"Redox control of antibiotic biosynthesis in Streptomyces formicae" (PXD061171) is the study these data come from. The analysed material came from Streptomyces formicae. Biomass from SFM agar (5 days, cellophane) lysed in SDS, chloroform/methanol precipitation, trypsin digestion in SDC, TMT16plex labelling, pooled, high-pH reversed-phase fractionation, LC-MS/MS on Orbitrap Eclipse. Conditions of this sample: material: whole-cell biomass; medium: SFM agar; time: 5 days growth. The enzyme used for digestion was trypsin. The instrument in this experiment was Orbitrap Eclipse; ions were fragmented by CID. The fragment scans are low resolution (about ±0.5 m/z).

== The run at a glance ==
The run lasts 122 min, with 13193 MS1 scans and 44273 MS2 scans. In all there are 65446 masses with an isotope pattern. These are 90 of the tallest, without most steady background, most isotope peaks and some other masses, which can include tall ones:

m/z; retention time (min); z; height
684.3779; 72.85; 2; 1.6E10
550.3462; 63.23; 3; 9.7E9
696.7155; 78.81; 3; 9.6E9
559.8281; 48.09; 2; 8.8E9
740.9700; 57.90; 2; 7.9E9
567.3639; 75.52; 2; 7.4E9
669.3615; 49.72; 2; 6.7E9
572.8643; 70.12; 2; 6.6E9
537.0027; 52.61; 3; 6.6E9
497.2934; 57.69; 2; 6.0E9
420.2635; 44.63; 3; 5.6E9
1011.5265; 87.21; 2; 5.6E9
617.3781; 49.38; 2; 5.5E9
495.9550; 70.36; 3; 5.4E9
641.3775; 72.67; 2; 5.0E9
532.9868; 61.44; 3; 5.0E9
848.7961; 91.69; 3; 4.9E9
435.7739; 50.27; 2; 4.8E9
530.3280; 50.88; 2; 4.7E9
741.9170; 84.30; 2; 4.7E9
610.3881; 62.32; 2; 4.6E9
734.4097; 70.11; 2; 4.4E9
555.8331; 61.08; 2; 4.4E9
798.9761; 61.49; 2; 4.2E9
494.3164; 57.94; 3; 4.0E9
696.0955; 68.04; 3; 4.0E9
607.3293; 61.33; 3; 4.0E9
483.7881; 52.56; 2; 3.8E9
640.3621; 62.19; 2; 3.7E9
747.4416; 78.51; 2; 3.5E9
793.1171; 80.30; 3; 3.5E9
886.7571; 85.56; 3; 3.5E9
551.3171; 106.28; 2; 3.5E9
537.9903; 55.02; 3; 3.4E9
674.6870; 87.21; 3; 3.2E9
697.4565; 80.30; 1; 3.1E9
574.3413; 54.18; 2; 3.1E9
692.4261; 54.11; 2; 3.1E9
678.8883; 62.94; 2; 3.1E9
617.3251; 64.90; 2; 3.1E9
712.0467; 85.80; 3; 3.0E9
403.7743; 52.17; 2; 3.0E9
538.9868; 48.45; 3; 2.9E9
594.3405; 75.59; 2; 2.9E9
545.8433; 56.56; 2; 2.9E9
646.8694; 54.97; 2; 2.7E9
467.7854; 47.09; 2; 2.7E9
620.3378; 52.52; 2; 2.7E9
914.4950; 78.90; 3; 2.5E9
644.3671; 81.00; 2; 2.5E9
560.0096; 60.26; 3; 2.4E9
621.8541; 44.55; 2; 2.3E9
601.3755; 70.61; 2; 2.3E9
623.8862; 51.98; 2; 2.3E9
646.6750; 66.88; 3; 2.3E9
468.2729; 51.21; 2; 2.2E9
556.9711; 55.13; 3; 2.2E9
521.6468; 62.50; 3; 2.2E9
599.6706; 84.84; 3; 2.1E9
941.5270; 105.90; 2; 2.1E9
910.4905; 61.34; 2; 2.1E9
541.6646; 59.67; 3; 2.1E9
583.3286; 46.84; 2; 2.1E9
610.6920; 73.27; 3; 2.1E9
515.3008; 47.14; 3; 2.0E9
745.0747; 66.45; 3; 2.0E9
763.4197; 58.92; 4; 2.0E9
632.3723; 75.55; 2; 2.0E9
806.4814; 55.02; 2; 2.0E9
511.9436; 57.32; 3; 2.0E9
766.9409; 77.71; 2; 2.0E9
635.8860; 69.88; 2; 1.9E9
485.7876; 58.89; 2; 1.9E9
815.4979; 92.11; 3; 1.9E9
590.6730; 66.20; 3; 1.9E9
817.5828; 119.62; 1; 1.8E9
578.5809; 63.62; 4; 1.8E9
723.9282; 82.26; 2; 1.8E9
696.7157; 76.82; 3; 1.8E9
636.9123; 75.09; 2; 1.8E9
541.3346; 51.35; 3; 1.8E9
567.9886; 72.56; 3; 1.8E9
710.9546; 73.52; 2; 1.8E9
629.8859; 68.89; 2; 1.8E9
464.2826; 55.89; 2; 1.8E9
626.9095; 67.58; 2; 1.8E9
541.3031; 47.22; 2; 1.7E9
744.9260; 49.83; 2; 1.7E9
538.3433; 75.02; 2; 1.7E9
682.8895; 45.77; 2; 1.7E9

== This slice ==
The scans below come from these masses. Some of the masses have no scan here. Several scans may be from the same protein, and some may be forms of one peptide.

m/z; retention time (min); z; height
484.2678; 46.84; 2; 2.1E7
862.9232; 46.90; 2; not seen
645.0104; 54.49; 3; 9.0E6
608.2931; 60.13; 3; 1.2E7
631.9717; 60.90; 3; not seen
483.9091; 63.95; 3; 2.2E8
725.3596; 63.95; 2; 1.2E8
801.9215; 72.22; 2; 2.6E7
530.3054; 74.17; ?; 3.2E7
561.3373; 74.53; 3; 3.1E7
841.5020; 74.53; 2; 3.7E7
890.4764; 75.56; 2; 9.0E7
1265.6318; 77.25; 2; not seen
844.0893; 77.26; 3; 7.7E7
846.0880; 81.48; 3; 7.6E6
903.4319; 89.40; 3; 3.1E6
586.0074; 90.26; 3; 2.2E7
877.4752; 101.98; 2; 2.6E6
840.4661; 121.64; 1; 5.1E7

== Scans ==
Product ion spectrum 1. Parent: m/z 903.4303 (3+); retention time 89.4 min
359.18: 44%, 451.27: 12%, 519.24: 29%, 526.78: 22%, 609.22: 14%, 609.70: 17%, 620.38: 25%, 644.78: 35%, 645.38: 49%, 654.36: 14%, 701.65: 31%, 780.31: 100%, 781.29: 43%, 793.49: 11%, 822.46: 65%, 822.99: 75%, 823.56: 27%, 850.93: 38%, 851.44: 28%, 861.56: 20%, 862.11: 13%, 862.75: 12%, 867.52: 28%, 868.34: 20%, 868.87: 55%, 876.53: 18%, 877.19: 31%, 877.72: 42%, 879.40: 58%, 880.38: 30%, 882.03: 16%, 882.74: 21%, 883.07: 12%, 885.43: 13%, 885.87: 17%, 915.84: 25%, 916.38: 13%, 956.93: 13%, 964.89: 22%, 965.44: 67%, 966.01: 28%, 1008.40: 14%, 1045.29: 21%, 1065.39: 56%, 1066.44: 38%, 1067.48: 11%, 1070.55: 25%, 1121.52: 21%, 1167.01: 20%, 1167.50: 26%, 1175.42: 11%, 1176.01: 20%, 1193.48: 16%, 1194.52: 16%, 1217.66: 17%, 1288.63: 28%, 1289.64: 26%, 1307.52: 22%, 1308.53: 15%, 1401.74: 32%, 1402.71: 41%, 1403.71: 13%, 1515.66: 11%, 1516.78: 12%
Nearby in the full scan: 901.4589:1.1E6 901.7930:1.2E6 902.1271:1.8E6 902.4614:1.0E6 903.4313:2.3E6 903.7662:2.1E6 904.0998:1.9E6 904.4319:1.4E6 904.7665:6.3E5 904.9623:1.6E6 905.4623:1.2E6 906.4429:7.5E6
Ions assigned: y3 +PSR at 359.18; y4 +C(cam) at 519.24; y5 +T at 620.38; y6 +C(cam) at 780.31; y7 +V at 879.40; y8 +E at 1008.40; y9 +G at 1065.39; y10 +Q at 1193.48; y11 +N at 1307.52; y11 2+ at 654.36; y20 2+ at 1167.50; b7 at 1070.55; b8 +F at 1217.66; b9 +A at 1288.63; b10 +L at 1401.74; b10 2+ at 701.65; b11 +N at 1515.66; b13 2+ +QG at 850.93; b15 2+ +EV at 965.44; b16 2+ +C(cam) at 1045.29; b18 2+ +TC(cam) at 1176.01; b5 or b12 2+ at 822.46; y6 13C at 781.29; y7 13C at 880.38; y9 13C at 1066.44; b9 13C at 1289.64; y11 13C at 1308.53; b11 13C at 1516.78
Putative IDs:
1) (tmtpro)-ALEGFTM(ox)FALNQGEVC(cam)TC(cam)PSR | 0.99
Source protein: Aldehyde dehydrogenase (KY5_0560, A0A291Q245)

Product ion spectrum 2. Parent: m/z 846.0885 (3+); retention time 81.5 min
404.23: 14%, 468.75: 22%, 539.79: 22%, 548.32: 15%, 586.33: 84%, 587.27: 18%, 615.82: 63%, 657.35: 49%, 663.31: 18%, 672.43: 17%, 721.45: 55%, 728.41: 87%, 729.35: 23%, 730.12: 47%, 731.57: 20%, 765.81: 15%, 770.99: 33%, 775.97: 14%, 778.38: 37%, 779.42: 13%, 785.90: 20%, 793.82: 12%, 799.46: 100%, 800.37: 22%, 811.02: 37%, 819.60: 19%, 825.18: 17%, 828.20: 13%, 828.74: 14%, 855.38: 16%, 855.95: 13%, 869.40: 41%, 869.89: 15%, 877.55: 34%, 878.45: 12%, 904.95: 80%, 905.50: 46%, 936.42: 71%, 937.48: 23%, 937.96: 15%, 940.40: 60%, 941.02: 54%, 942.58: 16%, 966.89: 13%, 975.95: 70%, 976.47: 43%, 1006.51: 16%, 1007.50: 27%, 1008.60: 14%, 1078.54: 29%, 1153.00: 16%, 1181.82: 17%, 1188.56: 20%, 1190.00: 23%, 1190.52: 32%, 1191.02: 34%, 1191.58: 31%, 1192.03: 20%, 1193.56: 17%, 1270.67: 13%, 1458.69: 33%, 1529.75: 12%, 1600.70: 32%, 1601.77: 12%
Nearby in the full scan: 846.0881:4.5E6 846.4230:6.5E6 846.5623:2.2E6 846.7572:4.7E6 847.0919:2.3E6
Ions assigned: y5 at 586.33; y6 +A at 657.35; y7 +A at 728.41; y8 +A at 799.46; y9 +H at 936.42; y9 2+ at 468.75; y10 +A at 1007.50; y11 +A at 1078.54; y11 2+ at 539.79; y12 +D at 1193.56; b4 at 663.31; b5 +D at 778.38; b6 +V at 877.55; b7 +E at 1006.51; b9 2+ +H(ox)A at 615.82; b10 2+ +L at 672.43; b11 +D at 1458.69; b11 2+ at 730.12; b12 +A at 1529.75; b13 +A at 1600.70; b14 2+ +H at 869.40; b15 2+ +A at 904.95; b16 2+ +A at 940.40; b17 2+ +A at 975.95; b20 2+ +PAW at 1153.00; b21 2+ +G at 1181.82; y15 2+ or b12 2+ at 765.81; y5 13C at 587.27; y7 13C at 729.35; b5 13C at 779.42; y8 13C at 800.37; b6 13C at 878.45; y10 13C at 1008.60; b13 13C at 1601.77
Putative IDs:
1) (tmtpro)-GTAEDVEH(ox)ALDAAHAAAPAWGR | 0.75
Source protein: Aldehyde dehydrogenase (KY5_0560, A0A291Q245), if the peptide is right

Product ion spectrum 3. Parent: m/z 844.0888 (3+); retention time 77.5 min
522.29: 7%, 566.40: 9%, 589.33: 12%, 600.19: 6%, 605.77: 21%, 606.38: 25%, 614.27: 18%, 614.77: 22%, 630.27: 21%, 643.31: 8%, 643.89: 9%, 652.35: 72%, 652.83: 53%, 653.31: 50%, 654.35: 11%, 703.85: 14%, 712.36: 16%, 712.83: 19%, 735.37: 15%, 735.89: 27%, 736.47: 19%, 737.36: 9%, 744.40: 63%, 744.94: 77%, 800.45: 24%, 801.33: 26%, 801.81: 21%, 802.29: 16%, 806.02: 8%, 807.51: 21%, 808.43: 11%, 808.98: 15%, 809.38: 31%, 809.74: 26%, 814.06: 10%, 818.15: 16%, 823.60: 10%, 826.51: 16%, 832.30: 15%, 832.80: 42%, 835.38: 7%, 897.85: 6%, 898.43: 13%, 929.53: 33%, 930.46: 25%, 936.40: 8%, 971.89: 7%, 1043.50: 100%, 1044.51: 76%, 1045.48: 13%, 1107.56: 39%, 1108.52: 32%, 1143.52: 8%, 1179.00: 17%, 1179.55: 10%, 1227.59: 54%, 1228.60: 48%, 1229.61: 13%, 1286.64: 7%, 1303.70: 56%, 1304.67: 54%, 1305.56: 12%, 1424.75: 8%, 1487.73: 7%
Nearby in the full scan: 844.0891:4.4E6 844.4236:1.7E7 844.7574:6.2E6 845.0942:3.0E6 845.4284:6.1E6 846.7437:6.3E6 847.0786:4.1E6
Ions assigned: y5 at 589.33; y6 +F at 736.47; y7 +A at 807.51; y10 +N(deam)GQ at 1107.56; y12 +PV at 1303.70; y12 2+ at 652.35; y14 +PS at 1487.73; y14 2+ at 744.40; y15 2+ +N at 801.33; b4 at 800.45; b5 +E at 929.53; b6 +N at 1043.50; b6 2+ at 522.29; b8 +PS at 1227.59; b10 2+ +PV at 712.83; b14 2+ at 898.43; b15 2+ +F at 971.89; y12-NH3 at 1286.64; y12-H2O 2+ at 643.31; y14-H2O 2+ at 735.37; y6 13C at 737.36; y7 13C at 808.43; b5 13C at 930.46; b6 13C at 1044.51; y10 13C at 1108.52; b8 13C at 1228.60; y12 13C at 1304.67
Putative IDs:
1) (tmtpro)-GQYFENPSPVN(deam)GQAFTEIAR | 0.75
2) (tmtpro)-GQYFENPSPVNGQ(deam)AFTEIAR | 0.15
The doubt is over which residue is modified.
Source protein: Aldehyde dehydrogenase (KY5_0560, A0A291Q245)

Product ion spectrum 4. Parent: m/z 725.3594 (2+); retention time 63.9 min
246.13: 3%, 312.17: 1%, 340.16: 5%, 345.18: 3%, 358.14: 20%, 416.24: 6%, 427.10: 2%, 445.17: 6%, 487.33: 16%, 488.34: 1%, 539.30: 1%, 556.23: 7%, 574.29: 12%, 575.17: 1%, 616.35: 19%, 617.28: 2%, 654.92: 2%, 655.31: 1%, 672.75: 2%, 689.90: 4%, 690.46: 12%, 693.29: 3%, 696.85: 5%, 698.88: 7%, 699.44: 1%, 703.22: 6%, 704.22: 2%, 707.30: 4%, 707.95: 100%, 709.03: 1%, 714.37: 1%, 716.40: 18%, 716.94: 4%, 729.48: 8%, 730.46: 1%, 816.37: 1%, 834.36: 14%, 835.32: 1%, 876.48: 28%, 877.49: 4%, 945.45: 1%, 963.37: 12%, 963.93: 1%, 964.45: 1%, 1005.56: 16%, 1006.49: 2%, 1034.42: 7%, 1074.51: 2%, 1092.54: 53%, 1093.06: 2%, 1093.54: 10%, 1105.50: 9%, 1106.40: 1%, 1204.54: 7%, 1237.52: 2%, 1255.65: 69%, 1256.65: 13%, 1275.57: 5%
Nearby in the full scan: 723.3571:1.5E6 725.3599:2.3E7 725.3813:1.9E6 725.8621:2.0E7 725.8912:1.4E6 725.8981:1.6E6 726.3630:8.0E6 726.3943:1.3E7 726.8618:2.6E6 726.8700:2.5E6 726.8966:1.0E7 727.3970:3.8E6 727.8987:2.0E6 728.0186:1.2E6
Ions assigned: y2 +AR at 246.13; y3 +V at 345.18; y4 +A at 416.24; y5 +A at 487.33; y6 +E at 616.35; y7 +L at 729.48; y8 +F at 876.48; y9 +E at 1005.56; y10 +S at 1092.54; y11 +Y at 1255.65; y12 2+ +H at 696.85; b3 +GHY at 358.14; b4 +S at 445.17; b5 +E at 574.29; b7 +FL at 834.36; b8 +E at 963.37; b9 +A at 1034.42; b10 +A at 1105.50; b11 +V at 1204.54; b12 +A at 1275.57; y11-H2O at 1237.52; b3-H2O at 340.16; b5-H2O at 556.23; b6-H2O at 703.22; b7-H2O at 816.37; a6 at 693.29; parent-H2O 2+ at 716.40; y5 13C at 488.34; b5 13C at 575.17; y6 13C at 617.28; b6-H2O 13C at 704.22; y7 13C at 730.46; b7 13C at 835.32; y8 13C at 877.49; b10 13C at 1106.40; y11 13C at 1256.65
Putative IDs:
1) GHYSEFLEAAVAR | 0.99
Source protein: Aldehyde dehydrogenase (KY5_0560, A0A291Q245)

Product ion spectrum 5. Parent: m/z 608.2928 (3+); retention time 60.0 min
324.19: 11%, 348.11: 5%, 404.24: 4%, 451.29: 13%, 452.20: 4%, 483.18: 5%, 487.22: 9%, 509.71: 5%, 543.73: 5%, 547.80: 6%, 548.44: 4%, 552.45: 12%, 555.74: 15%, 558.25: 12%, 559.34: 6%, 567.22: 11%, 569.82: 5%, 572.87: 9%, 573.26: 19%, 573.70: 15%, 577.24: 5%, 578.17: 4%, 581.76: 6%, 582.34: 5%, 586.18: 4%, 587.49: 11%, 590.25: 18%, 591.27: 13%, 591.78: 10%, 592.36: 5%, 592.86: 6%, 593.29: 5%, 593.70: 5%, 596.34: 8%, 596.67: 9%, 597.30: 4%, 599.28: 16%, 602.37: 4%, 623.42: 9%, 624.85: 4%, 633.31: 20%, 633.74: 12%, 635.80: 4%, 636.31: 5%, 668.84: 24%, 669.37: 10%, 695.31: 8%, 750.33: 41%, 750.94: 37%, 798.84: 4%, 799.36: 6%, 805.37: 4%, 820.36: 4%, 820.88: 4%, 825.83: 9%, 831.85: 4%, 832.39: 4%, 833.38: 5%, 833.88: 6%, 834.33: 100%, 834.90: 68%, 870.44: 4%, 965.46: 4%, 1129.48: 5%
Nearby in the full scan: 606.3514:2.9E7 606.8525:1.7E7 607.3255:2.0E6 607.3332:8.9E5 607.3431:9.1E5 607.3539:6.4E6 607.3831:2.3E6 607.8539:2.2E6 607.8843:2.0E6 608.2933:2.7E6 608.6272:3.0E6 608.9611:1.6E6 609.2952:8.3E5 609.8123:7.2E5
Ions assigned: y3 +PAH at 324.19; y4 +Y at 487.22; y5 +A at 558.25; y6 +H at 695.31; y6 2+ at 348.11; y8 2+ +C(cam)Y at 509.71; y9 2+ +N at 567.22; b1 +(tmtpro)-V at 404.24; b2 +W at 590.25; b4 +TN at 805.37; b5 +C(cam) at 965.46; b7 2+ +YH at 633.31; b8 2+ +A at 668.84; b9 2+ +Y at 750.33; b10 2+ +P at 798.84; b11 2+ +A at 834.33; b6-H2O 2+ at 555.74; b11-NH3 2+ or b11-H2O 2+ at 825.83
Putative IDs:
1) (tmtpro)-VWTNC(cam)YHAYPAH | 0.99
Source protein: Aldehyde dehydrogenase (KY5_0560, A0A291Q245)

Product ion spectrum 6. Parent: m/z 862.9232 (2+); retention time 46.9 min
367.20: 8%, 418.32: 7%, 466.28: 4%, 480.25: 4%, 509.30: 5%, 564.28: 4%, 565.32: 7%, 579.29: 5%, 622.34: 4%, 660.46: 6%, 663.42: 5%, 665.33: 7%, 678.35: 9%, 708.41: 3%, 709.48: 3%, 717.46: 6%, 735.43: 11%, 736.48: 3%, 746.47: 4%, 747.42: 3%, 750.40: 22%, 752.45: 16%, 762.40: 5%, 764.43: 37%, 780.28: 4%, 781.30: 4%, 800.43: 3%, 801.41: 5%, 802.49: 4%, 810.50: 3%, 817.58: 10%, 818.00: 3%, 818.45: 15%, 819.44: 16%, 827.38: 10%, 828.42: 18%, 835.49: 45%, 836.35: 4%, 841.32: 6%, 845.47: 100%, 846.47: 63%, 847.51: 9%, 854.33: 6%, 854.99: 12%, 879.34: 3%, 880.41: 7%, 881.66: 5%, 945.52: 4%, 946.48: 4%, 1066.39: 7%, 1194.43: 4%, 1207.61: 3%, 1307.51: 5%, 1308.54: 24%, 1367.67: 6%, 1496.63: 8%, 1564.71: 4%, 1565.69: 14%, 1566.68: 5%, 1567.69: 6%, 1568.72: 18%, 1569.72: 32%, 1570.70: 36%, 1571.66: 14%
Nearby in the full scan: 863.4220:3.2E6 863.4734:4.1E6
Ions assigned: y6 at 780.28; y7 +V at 879.34; y11 at 1307.51; b1 +(tmtpro)-L at 418.32; b3 +NQ at 660.46; b4 +G at 717.46; b6 +EV at 945.52; y6-H2O at 762.40; b5-H2O at 828.42; a5 at 818.45
Putative IDs:
1) (tmtpro)-LNQGEVC(cam)TC(cam)PSR | 0.50
Source protein: Aldehyde dehydrogenase (KY5_0560, A0A291Q245), if the peptide is right

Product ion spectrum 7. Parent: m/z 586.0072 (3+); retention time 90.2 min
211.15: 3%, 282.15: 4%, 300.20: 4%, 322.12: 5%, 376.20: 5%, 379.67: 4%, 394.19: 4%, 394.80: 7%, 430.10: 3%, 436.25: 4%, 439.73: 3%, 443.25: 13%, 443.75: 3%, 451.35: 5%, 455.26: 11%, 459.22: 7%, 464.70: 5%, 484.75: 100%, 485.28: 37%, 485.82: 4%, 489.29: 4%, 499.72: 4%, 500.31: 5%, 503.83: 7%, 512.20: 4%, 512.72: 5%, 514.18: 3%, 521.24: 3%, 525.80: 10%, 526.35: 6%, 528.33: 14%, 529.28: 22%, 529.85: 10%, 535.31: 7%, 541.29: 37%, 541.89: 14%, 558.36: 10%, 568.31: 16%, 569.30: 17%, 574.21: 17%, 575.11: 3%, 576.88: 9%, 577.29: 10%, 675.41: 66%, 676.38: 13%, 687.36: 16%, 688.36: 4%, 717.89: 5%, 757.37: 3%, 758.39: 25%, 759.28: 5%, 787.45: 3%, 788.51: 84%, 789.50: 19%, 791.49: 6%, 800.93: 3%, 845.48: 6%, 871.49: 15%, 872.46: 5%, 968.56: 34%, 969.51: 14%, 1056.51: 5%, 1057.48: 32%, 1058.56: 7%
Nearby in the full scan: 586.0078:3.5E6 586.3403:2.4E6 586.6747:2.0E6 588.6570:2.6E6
Ions assigned: y2 +FR at 322.12; y3 +H at 459.22; y4 +D at 574.21; y5 +I at 687.36; y6 +A at 758.39; y6 2+ at 379.67; y7 +L at 871.49; y7 2+ at 436.25; y8 +P at 968.56; y8 2+ at 484.75; y9 2+ +I at 541.29; b2 +(tmtpro)-LA at 489.29; b4 +AD at 675.41; b5 +I at 788.51; b6 2+ +P at 443.25; b8 2+ +LA at 535.31; b11 2+ +IDH at 717.89; b12 2+ +F at 791.49; b8-H2O 2+ at 526.35; y4 13C at 575.11; b4 13C at 676.38; y5 13C at 688.36; y6 13C at 759.28; b5 13C at 789.50; y7 13C at 872.46; y8 13C at 969.51
Putative IDs:
1) (tmtpro)-LAADIPLAIDHFR | 0.99
Source protein: Aldehyde dehydrogenase (KY5_0560, A0A291Q245)

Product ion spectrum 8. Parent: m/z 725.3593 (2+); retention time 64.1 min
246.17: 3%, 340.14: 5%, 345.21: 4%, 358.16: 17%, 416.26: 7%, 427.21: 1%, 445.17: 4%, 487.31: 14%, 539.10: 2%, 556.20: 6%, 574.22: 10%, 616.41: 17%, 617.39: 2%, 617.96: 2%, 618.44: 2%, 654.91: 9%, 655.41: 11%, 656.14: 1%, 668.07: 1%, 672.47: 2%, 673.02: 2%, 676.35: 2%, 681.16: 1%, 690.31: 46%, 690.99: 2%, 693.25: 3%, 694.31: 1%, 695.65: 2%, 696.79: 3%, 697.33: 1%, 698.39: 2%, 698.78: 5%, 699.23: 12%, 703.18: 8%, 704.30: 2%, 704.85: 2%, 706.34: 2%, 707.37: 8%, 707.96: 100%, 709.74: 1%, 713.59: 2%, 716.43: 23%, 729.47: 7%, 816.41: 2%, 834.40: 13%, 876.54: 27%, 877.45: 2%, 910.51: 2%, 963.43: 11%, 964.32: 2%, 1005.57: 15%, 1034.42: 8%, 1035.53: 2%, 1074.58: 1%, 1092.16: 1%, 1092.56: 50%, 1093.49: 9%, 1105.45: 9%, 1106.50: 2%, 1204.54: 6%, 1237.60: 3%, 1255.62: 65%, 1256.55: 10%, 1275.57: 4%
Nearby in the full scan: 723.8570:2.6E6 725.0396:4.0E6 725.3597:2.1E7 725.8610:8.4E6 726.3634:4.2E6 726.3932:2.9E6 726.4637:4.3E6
The same precursor as scan 4 and at about the same time. Recurring here: that scan's y5, y6, y7, y8, y9, y10, y11 and y12 2+.
Ions assigned: y2 +AR at 246.17; y3 +V at 345.21; y4 +A at 416.26; y5 +A at 487.31; y6 +E at 616.41; y7 +L at 729.47; y8 +F at 876.54; y9 +E at 1005.57; y10 +S at 1092.56; y11 +Y at 1255.62; y12 2+ +H at 696.79; b3 +GHY at 358.16; b4 +S at 445.17; b5 +E at 574.22; b7 +FL at 834.40; b8 +E at 963.43; b9 +A at 1034.42; b10 +A at 1105.45; b11 +V at 1204.54; b12 +A at 1275.57; y10-H2O at 1074.58; y11-H2O at 1237.60; b3-H2O at 340.14; b4-H2O at 427.21; b5-H2O at 556.20; b6-H2O at 703.18; b7-H2O at 816.41; a6 at 693.25; parent-H2O 2+ at 716.43; y6 13C at 617.39; y8 13C at 877.45; b8 13C at 964.32; b9 13C at 1035.53; y10 13C at 1093.49; b10 13C at 1106.50; y11 13C at 1256.55
Putative IDs:
1) GHYSEFLEAAVAR | 0.99
Source protein: Aldehyde dehydrogenase (KY5_0560, A0A291Q245)

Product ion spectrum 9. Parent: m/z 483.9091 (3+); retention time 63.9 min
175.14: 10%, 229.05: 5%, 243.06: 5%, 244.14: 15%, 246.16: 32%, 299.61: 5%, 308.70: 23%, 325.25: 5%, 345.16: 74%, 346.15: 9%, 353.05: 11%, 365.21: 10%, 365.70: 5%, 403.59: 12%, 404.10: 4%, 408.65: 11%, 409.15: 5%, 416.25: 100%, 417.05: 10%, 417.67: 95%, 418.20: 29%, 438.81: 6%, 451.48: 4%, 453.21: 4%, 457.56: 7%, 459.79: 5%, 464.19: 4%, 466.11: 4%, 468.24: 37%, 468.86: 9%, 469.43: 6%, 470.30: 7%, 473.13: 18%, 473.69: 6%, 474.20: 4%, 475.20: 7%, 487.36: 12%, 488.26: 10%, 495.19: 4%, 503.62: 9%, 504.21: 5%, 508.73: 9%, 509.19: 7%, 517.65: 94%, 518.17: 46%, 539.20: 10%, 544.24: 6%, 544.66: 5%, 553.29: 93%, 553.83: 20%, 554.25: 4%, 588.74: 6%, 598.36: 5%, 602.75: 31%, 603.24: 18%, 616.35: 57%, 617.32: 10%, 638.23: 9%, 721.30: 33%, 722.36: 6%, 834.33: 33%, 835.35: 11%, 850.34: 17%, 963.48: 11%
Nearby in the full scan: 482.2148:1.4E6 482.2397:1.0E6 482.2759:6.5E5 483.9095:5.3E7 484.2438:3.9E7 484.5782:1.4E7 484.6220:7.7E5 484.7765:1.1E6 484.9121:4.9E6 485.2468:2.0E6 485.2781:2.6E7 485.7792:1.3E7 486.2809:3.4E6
Same neutral mass as scan 4, in a different charge state and at about the same time. Shared peaks include that scan's b7, b8, y2, y3, y4, y5 and y6.
Ions assigned: y1 +R at 175.14; y2 +A at 246.16; y3 +V at 345.16; y4 +A at 416.25; y5 +A at 487.36; y5 2+ at 244.14; y6 +E at 616.35; y6 2+ at 308.70; y7 2+ +L at 365.21; y8 2+ +F at 438.81; y9 2+ +E at 503.62; b6 at 721.30; b7 +L at 834.33; b7 2+ at 417.67; b8 +E at 963.48; b9 2+ +A at 517.65; b10 2+ +A at 553.29; b11 2+ +V at 602.75; b12 2+ +A at 638.23; y5-NH3 at 470.30; y6-H2O at 598.36; b7-H2O 2+ at 408.65; b8-H2O 2+ at 473.13; b9-H2O 2+ at 508.73; b10-H2O 2+ at 544.24; y4 13C at 417.05; y6 13C at 617.32; b6 13C at 722.36; b7 13C at 835.35
Putative IDs:
1) GHYSEFLEAAVAR | 0.99
Source protein: Aldehyde dehydrogenase (KY5_0560, A0A291Q245)

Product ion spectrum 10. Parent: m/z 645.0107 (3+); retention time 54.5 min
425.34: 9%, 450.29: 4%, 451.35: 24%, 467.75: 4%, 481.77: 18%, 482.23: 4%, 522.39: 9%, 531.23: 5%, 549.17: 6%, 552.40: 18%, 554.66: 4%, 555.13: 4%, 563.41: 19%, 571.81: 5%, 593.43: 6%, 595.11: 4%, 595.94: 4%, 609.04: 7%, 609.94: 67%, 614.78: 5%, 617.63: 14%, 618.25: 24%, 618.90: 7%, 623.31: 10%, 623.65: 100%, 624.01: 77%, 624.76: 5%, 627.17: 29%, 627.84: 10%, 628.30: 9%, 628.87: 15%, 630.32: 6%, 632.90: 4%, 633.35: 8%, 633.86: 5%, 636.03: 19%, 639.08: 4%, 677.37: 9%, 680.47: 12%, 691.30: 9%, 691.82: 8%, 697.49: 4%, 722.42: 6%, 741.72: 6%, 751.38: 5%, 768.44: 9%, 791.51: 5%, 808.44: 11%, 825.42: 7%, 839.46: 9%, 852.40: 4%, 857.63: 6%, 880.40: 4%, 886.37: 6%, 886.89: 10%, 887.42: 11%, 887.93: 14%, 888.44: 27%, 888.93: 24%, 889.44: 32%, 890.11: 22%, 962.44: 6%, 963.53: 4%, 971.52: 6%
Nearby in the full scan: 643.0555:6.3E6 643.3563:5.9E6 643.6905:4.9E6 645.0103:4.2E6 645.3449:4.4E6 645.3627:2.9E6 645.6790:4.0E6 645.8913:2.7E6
Ions assigned: y1 +K(tmtpro) at 451.35; y2 +T at 552.40; y3 +Q at 680.47; y4 +Q at 808.44; y5 +Y at 971.52; b4 at 825.42; b5 +H at 962.44; b5 2+ at 481.77; b6 2+ +Y at 563.41; b8 2+ +QQ at 691.30; b5 13C at 963.53
Putative IDs:
1) (tmtpro)-M(ox)MLEHYQQTK(tmtpro) | 0.60
2) (tmtpro)-MM(ox)LEHYQQTK(tmtpro) | 0.35
The doubt is over which residue is modified.
Source protein: Aldehyde dehydrogenase (KY5_0560, A0A291Q245)

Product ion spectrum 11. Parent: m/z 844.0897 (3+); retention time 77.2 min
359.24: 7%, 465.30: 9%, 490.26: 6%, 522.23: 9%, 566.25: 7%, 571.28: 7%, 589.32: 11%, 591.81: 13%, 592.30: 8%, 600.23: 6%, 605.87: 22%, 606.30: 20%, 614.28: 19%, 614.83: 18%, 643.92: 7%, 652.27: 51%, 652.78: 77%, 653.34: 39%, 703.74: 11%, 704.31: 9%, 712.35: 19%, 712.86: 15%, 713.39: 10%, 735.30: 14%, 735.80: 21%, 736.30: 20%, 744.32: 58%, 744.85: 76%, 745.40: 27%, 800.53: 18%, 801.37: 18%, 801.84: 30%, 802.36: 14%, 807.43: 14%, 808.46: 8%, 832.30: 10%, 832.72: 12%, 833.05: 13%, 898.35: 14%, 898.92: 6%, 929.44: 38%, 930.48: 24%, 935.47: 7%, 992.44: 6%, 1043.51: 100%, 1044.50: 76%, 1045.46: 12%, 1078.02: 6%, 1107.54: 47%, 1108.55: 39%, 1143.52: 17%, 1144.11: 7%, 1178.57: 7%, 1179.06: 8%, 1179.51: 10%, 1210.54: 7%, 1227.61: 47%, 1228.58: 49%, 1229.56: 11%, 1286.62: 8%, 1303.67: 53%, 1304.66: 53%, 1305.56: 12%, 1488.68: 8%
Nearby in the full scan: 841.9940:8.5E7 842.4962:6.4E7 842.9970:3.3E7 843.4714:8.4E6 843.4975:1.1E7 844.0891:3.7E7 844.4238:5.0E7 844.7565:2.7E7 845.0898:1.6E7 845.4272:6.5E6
Ions assigned: y3 +IAR at 359.24; y5 +TE at 589.32; y6 +F at 736.30; y7 +A at 807.43; y8 +Q at 935.47; y9 +G at 992.44; y10 +N(deam) at 1107.54; y12 +PV at 1303.67; y12 2+ at 652.78; y14 2+ +PS at 744.85; y15 2+ +N at 801.84; b2 +(tmtpro)-GQ at 490.26; b4 +YF at 800.53; b5 +E at 929.44; b5 2+ at 465.30; b6 +N at 1043.51; b6 2+ at 522.23; b8 +PS at 1227.61; b8 2+ at 614.28; b10 2+ +PV at 712.35; b14 2+ at 898.35; b18 2+ at 1143.52; b19 2+ +A at 1179.06; y5-H2O at 571.28; y12-NH3 at 1286.62; b8-NH3 at 1210.54; y7 13C at 808.46; b5 13C at 930.48; b6 13C at 1044.50; y10 13C at 1108.55; y12 13C at 1304.66
Putative IDs:
1) (tmtpro)-GQYFENPSPVN(deam)GQAFTEIAR | 0.98
Source protein: Aldehyde dehydrogenase (KY5_0560, A0A291Q245)

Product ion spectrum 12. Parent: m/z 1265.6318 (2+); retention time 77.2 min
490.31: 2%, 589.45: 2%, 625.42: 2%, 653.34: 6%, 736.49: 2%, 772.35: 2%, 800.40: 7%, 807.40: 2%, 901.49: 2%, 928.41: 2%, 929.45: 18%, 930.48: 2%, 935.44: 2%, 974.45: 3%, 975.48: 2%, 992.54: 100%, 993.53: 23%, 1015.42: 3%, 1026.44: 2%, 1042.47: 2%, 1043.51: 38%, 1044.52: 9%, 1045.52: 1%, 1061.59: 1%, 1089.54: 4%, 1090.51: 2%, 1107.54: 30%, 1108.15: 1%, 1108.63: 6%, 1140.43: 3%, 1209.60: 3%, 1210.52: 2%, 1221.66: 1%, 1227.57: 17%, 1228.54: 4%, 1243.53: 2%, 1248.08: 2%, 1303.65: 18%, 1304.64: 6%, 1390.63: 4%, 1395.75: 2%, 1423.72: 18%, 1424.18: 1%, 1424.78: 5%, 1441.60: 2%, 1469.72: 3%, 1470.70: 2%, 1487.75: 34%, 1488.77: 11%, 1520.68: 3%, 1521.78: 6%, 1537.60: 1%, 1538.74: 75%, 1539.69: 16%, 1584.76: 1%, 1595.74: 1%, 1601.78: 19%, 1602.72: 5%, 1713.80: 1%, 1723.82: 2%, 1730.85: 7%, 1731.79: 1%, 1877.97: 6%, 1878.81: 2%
The same neutral mass as scan 11, at another charge and at about the same time. Shared peaks include scan 11's b6, b8, y6, y7, y8, y9, y10 and y12.
Ions assigned: y6 at 736.49; y7 +A at 807.40; y8 +Q at 935.44; y9 +G at 992.54; y10 +N(deam) at 1107.54; y12 +PV at 1303.65; y13 +S at 1390.63; y14 +P at 1487.75; y15 +N at 1601.78; y16 +E at 1730.85; y17 +F at 1877.97; b2 +(tmtpro)-GQ at 490.31; b3 +Y at 653.34; b4 +F at 800.40; b5 +E at 929.45; b6 +N at 1043.51; b7 +P at 1140.43; b8 +S at 1227.57; b10 +PV at 1423.72; b11 +N(deam) at 1538.74; b12 +G at 1595.74; b13 +Q at 1723.82; y9-H2O at 974.45; y10-H2O at 1089.54; y14-H2O at 1469.72; b6-NH3 at 1026.44; b8-H2O at 1209.60; b11-H2O at 1520.68; b11-NH3 at 1521.78; a4 at 772.35; a6 at 1015.42; b5 13C at 930.48; y9 13C at 993.53; b6 13C at 1044.52; b8 13C at 1228.54; y12 13C at 1304.64; y14 13C at 1488.77; b11 13C at 1539.69; y15 13C at 1602.72; y16 13C at 1731.79; y17 13C at 1878.81
Putative IDs:
1) (tmtpro)-GQYFENPSPVN(deam)GQAFTEIAR | 0.99
Source protein: Aldehyde dehydrogenase (KY5_0560, A0A291Q245)

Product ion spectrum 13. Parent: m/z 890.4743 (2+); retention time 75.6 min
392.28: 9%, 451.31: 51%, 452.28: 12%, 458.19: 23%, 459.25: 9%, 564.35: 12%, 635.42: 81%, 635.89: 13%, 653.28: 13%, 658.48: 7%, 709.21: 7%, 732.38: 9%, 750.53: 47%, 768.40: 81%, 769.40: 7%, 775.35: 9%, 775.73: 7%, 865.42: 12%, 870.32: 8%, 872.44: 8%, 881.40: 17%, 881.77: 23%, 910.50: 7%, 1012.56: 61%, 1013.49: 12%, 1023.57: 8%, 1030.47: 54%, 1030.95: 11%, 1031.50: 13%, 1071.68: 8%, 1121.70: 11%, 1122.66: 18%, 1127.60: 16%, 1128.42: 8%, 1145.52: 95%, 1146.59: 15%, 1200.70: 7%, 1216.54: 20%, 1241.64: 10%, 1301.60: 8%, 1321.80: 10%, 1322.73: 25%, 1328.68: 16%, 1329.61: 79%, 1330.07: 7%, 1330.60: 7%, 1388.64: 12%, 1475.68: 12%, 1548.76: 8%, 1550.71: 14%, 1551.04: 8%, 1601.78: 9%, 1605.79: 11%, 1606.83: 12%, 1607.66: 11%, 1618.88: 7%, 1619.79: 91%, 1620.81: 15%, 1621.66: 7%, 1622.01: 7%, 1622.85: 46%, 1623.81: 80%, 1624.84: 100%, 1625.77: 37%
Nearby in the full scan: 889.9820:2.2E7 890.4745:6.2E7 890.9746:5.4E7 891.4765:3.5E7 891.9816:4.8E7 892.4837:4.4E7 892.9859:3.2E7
Ions assigned: y1 +K(tmtpro) at 451.31; y3 +AI at 635.42; y4 +D at 750.53; y5 +D at 865.42; y6 +F at 1012.56; y7 +D at 1127.60; y8 +N at 1241.64; y9 +F at 1388.64; b1 +(tmtpro)-S at 392.28; b3 +FN at 653.28; b4 +D at 768.40; b6 +FD at 1030.47; b7 +D at 1145.52; b8 +A at 1216.54; b9 +I at 1329.61; y4-H2O at 732.38; a9 at 1301.60; y2 or y7 2+ at 564.35; parent-H2O 2+ at 881.77; y1 13C at 452.28; b4 13C at 769.40; b7 13C at 1146.59
Putative IDs:
1) (tmtpro)-SFNDFDDAIK(tmtpro) | 0.99
Source protein: Aldehyde dehydrogenase (KY5_0560, A0A291Q245)

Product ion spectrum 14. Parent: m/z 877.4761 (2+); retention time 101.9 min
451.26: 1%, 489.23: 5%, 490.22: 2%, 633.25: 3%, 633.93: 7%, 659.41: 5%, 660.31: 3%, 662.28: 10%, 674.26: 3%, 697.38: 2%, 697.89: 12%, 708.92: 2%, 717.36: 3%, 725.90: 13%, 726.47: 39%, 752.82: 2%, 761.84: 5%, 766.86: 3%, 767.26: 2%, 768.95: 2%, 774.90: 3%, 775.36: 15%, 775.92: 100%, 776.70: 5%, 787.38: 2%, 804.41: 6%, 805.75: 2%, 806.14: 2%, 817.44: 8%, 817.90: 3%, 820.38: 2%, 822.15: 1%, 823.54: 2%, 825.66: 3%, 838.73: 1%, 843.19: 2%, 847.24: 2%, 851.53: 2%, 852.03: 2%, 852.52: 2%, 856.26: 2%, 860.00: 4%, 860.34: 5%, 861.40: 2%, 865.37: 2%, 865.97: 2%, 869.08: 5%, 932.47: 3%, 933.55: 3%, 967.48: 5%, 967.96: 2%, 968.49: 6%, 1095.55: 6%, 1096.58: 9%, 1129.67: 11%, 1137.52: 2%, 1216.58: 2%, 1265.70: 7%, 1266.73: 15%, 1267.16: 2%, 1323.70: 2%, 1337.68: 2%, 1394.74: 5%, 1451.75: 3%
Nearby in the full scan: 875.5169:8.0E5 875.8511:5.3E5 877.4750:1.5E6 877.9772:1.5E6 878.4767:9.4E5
Ions assigned: y7 at 659.41; b6 at 932.47; b7 +Y at 1095.55; y8-H2O at 804.41
Putative IDs:
1) (tmtpro)-IANDTLYGLGAGVW | 0.75
Source protein: Aldehyde dehydrogenase (KY5_0560, A0A291Q245), if the peptide is right

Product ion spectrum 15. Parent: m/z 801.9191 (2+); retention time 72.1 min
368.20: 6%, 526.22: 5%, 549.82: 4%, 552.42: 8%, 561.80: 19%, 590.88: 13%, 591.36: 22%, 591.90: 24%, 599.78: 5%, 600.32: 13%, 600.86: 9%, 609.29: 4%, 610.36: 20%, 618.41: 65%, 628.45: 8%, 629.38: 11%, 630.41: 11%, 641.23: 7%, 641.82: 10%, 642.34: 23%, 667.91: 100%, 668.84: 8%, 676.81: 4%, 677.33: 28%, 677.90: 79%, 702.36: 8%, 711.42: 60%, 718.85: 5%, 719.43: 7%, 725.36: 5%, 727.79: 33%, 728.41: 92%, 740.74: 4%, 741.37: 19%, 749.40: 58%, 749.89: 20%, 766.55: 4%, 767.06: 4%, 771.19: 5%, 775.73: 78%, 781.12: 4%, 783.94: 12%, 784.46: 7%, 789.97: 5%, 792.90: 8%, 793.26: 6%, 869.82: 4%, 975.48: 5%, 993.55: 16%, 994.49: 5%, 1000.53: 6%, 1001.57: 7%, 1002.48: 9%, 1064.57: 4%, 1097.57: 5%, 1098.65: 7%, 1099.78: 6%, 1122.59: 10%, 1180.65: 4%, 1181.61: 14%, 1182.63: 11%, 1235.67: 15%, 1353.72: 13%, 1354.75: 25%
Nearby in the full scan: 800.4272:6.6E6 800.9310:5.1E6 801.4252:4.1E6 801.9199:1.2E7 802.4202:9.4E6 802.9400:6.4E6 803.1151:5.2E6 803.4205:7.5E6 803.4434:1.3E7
Ions assigned: y3 +VSY at 368.20; y5 +AI at 552.42; y6 +G at 609.29; y10 at 993.55; y11 +A at 1064.57; b3 +(tmtpro)-YAA at 610.36; b9 at 1122.59; b10 +I at 1235.67; y6-H2O at 591.36; y10-H2O at 975.48; parent-H2O 2+ at 792.90
Putative IDs:
1) (tmtpro)-YAAPGTEGAIVSY | 0.90
Source protein: Aldehyde dehydrogenase (KY5_0560, A0A291Q245)

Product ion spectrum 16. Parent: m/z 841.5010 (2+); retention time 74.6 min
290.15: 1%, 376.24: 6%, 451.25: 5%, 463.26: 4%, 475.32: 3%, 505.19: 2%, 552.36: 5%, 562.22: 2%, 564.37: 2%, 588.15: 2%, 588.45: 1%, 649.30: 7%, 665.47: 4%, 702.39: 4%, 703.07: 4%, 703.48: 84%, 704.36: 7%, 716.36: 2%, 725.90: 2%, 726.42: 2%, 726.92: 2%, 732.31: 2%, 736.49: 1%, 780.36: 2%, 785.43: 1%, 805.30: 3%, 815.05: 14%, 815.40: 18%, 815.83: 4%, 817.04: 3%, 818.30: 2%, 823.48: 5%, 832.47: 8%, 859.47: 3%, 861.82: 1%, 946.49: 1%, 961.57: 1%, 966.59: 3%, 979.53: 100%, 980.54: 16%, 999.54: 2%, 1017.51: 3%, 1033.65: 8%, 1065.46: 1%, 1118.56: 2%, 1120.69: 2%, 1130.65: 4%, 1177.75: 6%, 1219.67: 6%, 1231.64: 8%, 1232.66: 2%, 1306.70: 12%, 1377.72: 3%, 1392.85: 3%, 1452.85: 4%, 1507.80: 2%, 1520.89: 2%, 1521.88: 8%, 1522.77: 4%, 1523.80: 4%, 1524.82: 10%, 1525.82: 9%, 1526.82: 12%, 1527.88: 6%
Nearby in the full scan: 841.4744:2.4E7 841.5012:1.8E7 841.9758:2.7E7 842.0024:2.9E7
Ions assigned: y1 +K(tmtpro) at 451.25; y2 +T at 552.36; y3 +L at 665.47; y4 +A at 736.49; y5 +S at 823.48; y7 +PL at 1033.65; y9 +GS at 1177.75; y10 +E at 1306.70; b1 +(tmtpro)-A at 376.24; b3 +EG at 562.22; b4 +S at 649.30; b6 +PL at 859.47; b7 +S at 946.49; b8 +A at 1017.51; b9 +L at 1130.65; b10 +T at 1231.64; b8-H2O at 999.54; parent-H2O 2+ at 832.47; b10 13C at 1232.66
Putative IDs:
1) (tmtpro)-AEGSPLSALTK(tmtpro) | 0.99
Source protein: Uncharacterized protein (KY5_6434c, A0A291QIN8)

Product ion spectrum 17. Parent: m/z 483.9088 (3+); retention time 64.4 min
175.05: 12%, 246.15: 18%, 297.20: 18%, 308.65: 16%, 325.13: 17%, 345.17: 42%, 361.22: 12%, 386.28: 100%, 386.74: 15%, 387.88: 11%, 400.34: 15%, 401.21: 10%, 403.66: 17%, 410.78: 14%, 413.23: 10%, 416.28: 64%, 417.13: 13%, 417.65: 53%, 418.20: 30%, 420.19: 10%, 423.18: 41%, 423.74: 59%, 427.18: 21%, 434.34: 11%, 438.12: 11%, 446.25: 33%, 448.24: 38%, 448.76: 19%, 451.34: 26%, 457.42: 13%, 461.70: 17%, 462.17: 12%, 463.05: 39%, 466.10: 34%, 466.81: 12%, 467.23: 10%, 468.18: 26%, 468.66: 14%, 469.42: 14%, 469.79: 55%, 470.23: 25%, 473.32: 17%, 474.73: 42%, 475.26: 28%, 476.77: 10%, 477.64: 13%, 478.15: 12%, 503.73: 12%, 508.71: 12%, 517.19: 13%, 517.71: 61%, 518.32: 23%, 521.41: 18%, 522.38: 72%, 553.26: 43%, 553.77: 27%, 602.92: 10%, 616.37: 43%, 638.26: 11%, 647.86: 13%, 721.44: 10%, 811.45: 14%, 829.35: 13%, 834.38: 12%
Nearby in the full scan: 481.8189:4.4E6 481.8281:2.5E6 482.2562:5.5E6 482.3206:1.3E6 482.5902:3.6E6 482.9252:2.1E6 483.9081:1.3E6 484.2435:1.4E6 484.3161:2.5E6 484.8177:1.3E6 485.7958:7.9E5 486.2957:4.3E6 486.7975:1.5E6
The same neutral mass as scan 4, in a different charge state. Shared peaks include that scan's b7, y2, y3, y4 and y6.
Ions assigned: y1 +R at 175.05; y2 +A at 246.15; y3 +V at 345.17; y4 +A at 416.28; y6 +EA at 616.37; y6 2+ at 308.65; b6 at 721.44; b6 2+ at 361.22; b7 +L at 834.38; b7 2+ at 417.65; b9 2+ +EA at 517.71; b10 2+ +A at 553.26; b11 2+ +V at 602.92; b12 2+ +A at 638.26; b4-H2O at 427.18; parent-H2O 3+ at 478.15; y4 13C at 417.13
Putative IDs:
1) GHYSEFLEAAVAR | 0.99
Source protein: Aldehyde dehydrogenase (KY5_0560, A0A291Q245)

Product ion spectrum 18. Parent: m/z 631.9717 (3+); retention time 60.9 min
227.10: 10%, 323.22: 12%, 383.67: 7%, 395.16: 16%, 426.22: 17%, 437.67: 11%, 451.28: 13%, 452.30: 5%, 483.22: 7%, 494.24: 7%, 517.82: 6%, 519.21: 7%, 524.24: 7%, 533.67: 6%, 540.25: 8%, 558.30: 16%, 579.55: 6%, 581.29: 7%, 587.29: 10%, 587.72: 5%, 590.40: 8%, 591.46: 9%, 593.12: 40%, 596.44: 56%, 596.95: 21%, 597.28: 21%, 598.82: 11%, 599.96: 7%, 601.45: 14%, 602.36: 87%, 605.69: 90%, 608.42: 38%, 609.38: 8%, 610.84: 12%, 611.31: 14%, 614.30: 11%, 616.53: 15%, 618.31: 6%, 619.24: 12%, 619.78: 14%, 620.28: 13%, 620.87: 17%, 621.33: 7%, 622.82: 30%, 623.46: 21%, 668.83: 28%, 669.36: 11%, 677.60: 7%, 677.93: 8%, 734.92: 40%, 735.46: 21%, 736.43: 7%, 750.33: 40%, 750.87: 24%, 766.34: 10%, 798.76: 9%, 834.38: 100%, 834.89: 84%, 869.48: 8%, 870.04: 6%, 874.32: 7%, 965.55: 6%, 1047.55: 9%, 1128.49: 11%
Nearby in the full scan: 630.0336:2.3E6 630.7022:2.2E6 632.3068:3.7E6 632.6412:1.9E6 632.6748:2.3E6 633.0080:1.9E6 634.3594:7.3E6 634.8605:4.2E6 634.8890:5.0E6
Relative to scan 5, the neutral mass is about 71.04 Da heavier. The peaks in common include scan 5's b2, b5, b8 2+, b9 2+, b10 2+ and b11 2+. Shifted by that mass, divided by the ion's charge: that scan's y3 to 395.16 (y4 here), y4 to 558.30 (y5 here), y6 to 766.34 (y7 here), y6 2+ to 383.67 (y7 2+ here), y9 2+ to 602.36 (y10 2+ here).
Ions assigned: y2 +HA at 227.10; y4 +PA at 395.16; y5 +Y at 558.30; y7 +HA at 766.34; y7 2+ at 383.67; y10 2+ +NC(cam)Y at 602.36; b2 +(tmtpro)-VW at 590.40; b5 +TNC(cam) at 965.55; b6 +Y at 1128.49; b8 2+ +HA at 668.83; b9 2+ +Y at 750.33; b10 2+ +P at 798.76; b11 2+ +A at 834.38; y5-H2O at 540.25
Putative IDs:
1) (tmtpro)-VWTNC(cam)YHAYPAHA | 0.99
Source protein: Aldehyde dehydrogenase (KY5_0560, A0A291Q245)

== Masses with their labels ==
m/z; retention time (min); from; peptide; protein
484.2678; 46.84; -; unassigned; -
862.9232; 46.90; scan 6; (tmtpro)-LNQGEVC(cam)TC(cam)PSR (only a guess); Aldehyde dehydrogenase (A0A291Q245), if the peptide is right
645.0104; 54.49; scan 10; (tmtpro)-M(ox)MLEHYQQTK(tmtpro) (site uncertain); Aldehyde dehydrogenase (A0A291Q245)
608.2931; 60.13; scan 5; (tmtpro)-VWTNC(cam)YHAYPAH; Aldehyde dehydrogenase (A0A291Q245)
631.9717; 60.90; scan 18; (tmtpro)-VWTNC(cam)YHAYPAHA; Aldehyde dehydrogenase (A0A291Q245)
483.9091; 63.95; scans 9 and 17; GHYSEFLEAAVAR; Aldehyde dehydrogenase (A0A291Q245)
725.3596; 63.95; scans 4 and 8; GHYSEFLEAAVAR; Aldehyde dehydrogenase (A0A291Q245)
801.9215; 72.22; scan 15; (tmtpro)-YAAPGTEGAIVSY; Aldehyde dehydrogenase (A0A291Q245)
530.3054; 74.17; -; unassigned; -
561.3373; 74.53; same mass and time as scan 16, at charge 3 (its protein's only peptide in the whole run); (tmtpro)-AEGSPLSALTK(tmtpro); Uncharacterized protein (A0A291QIN8) (rests on one peptide)
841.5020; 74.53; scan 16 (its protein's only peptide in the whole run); (tmtpro)-AEGSPLSALTK(tmtpro); Uncharacterized protein (A0A291QIN8) (rests on one peptide)
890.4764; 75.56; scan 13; (tmtpro)-SFNDFDDAIK(tmtpro); Aldehyde dehydrogenase (A0A291Q245)
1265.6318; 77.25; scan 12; (tmtpro)-GQYFENPSPVN(deam)GQAFTEIAR; Aldehyde dehydrogenase (A0A291Q245)
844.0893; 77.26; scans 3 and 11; (tmtpro)-GQYFENPSPVN(deam)GQAFTEIAR; Aldehyde dehydrogenase (A0A291Q245)
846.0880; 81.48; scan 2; (tmtpro)-GTAEDVEH(ox)ALDAAHAAAPAWGR (uncertain); Aldehyde dehydrogenase (A0A291Q245), if the peptide is right
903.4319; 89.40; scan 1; (tmtpro)-ALEGFTM(ox)FALNQGEVC(cam)TC(cam)PSR; Aldehyde dehydrogenase (A0A291Q245)
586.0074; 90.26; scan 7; (tmtpro)-LAADIPLAIDHFR; Aldehyde dehydrogenase (A0A291Q245)
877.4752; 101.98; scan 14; (tmtpro)-IANDTLYGLGAGVW (uncertain); Aldehyde dehydrogenase (A0A291Q245), if the peptide is right
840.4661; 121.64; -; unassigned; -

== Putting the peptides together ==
- Scans 1, 3, 4, 5, 7, 8, 9, 10, 11, 12, 13, 15, 17 and 18: 9 peptides of Aldehyde dehydrogenase (KY5_0560, A0A291Q245). These scans cover residues 4-16, 34-53, 115-127, 287-307, 313-325, 413-422, 455-467 and 484-493 of its 507 residues. Scans 2, 6 and 14 may belong here too.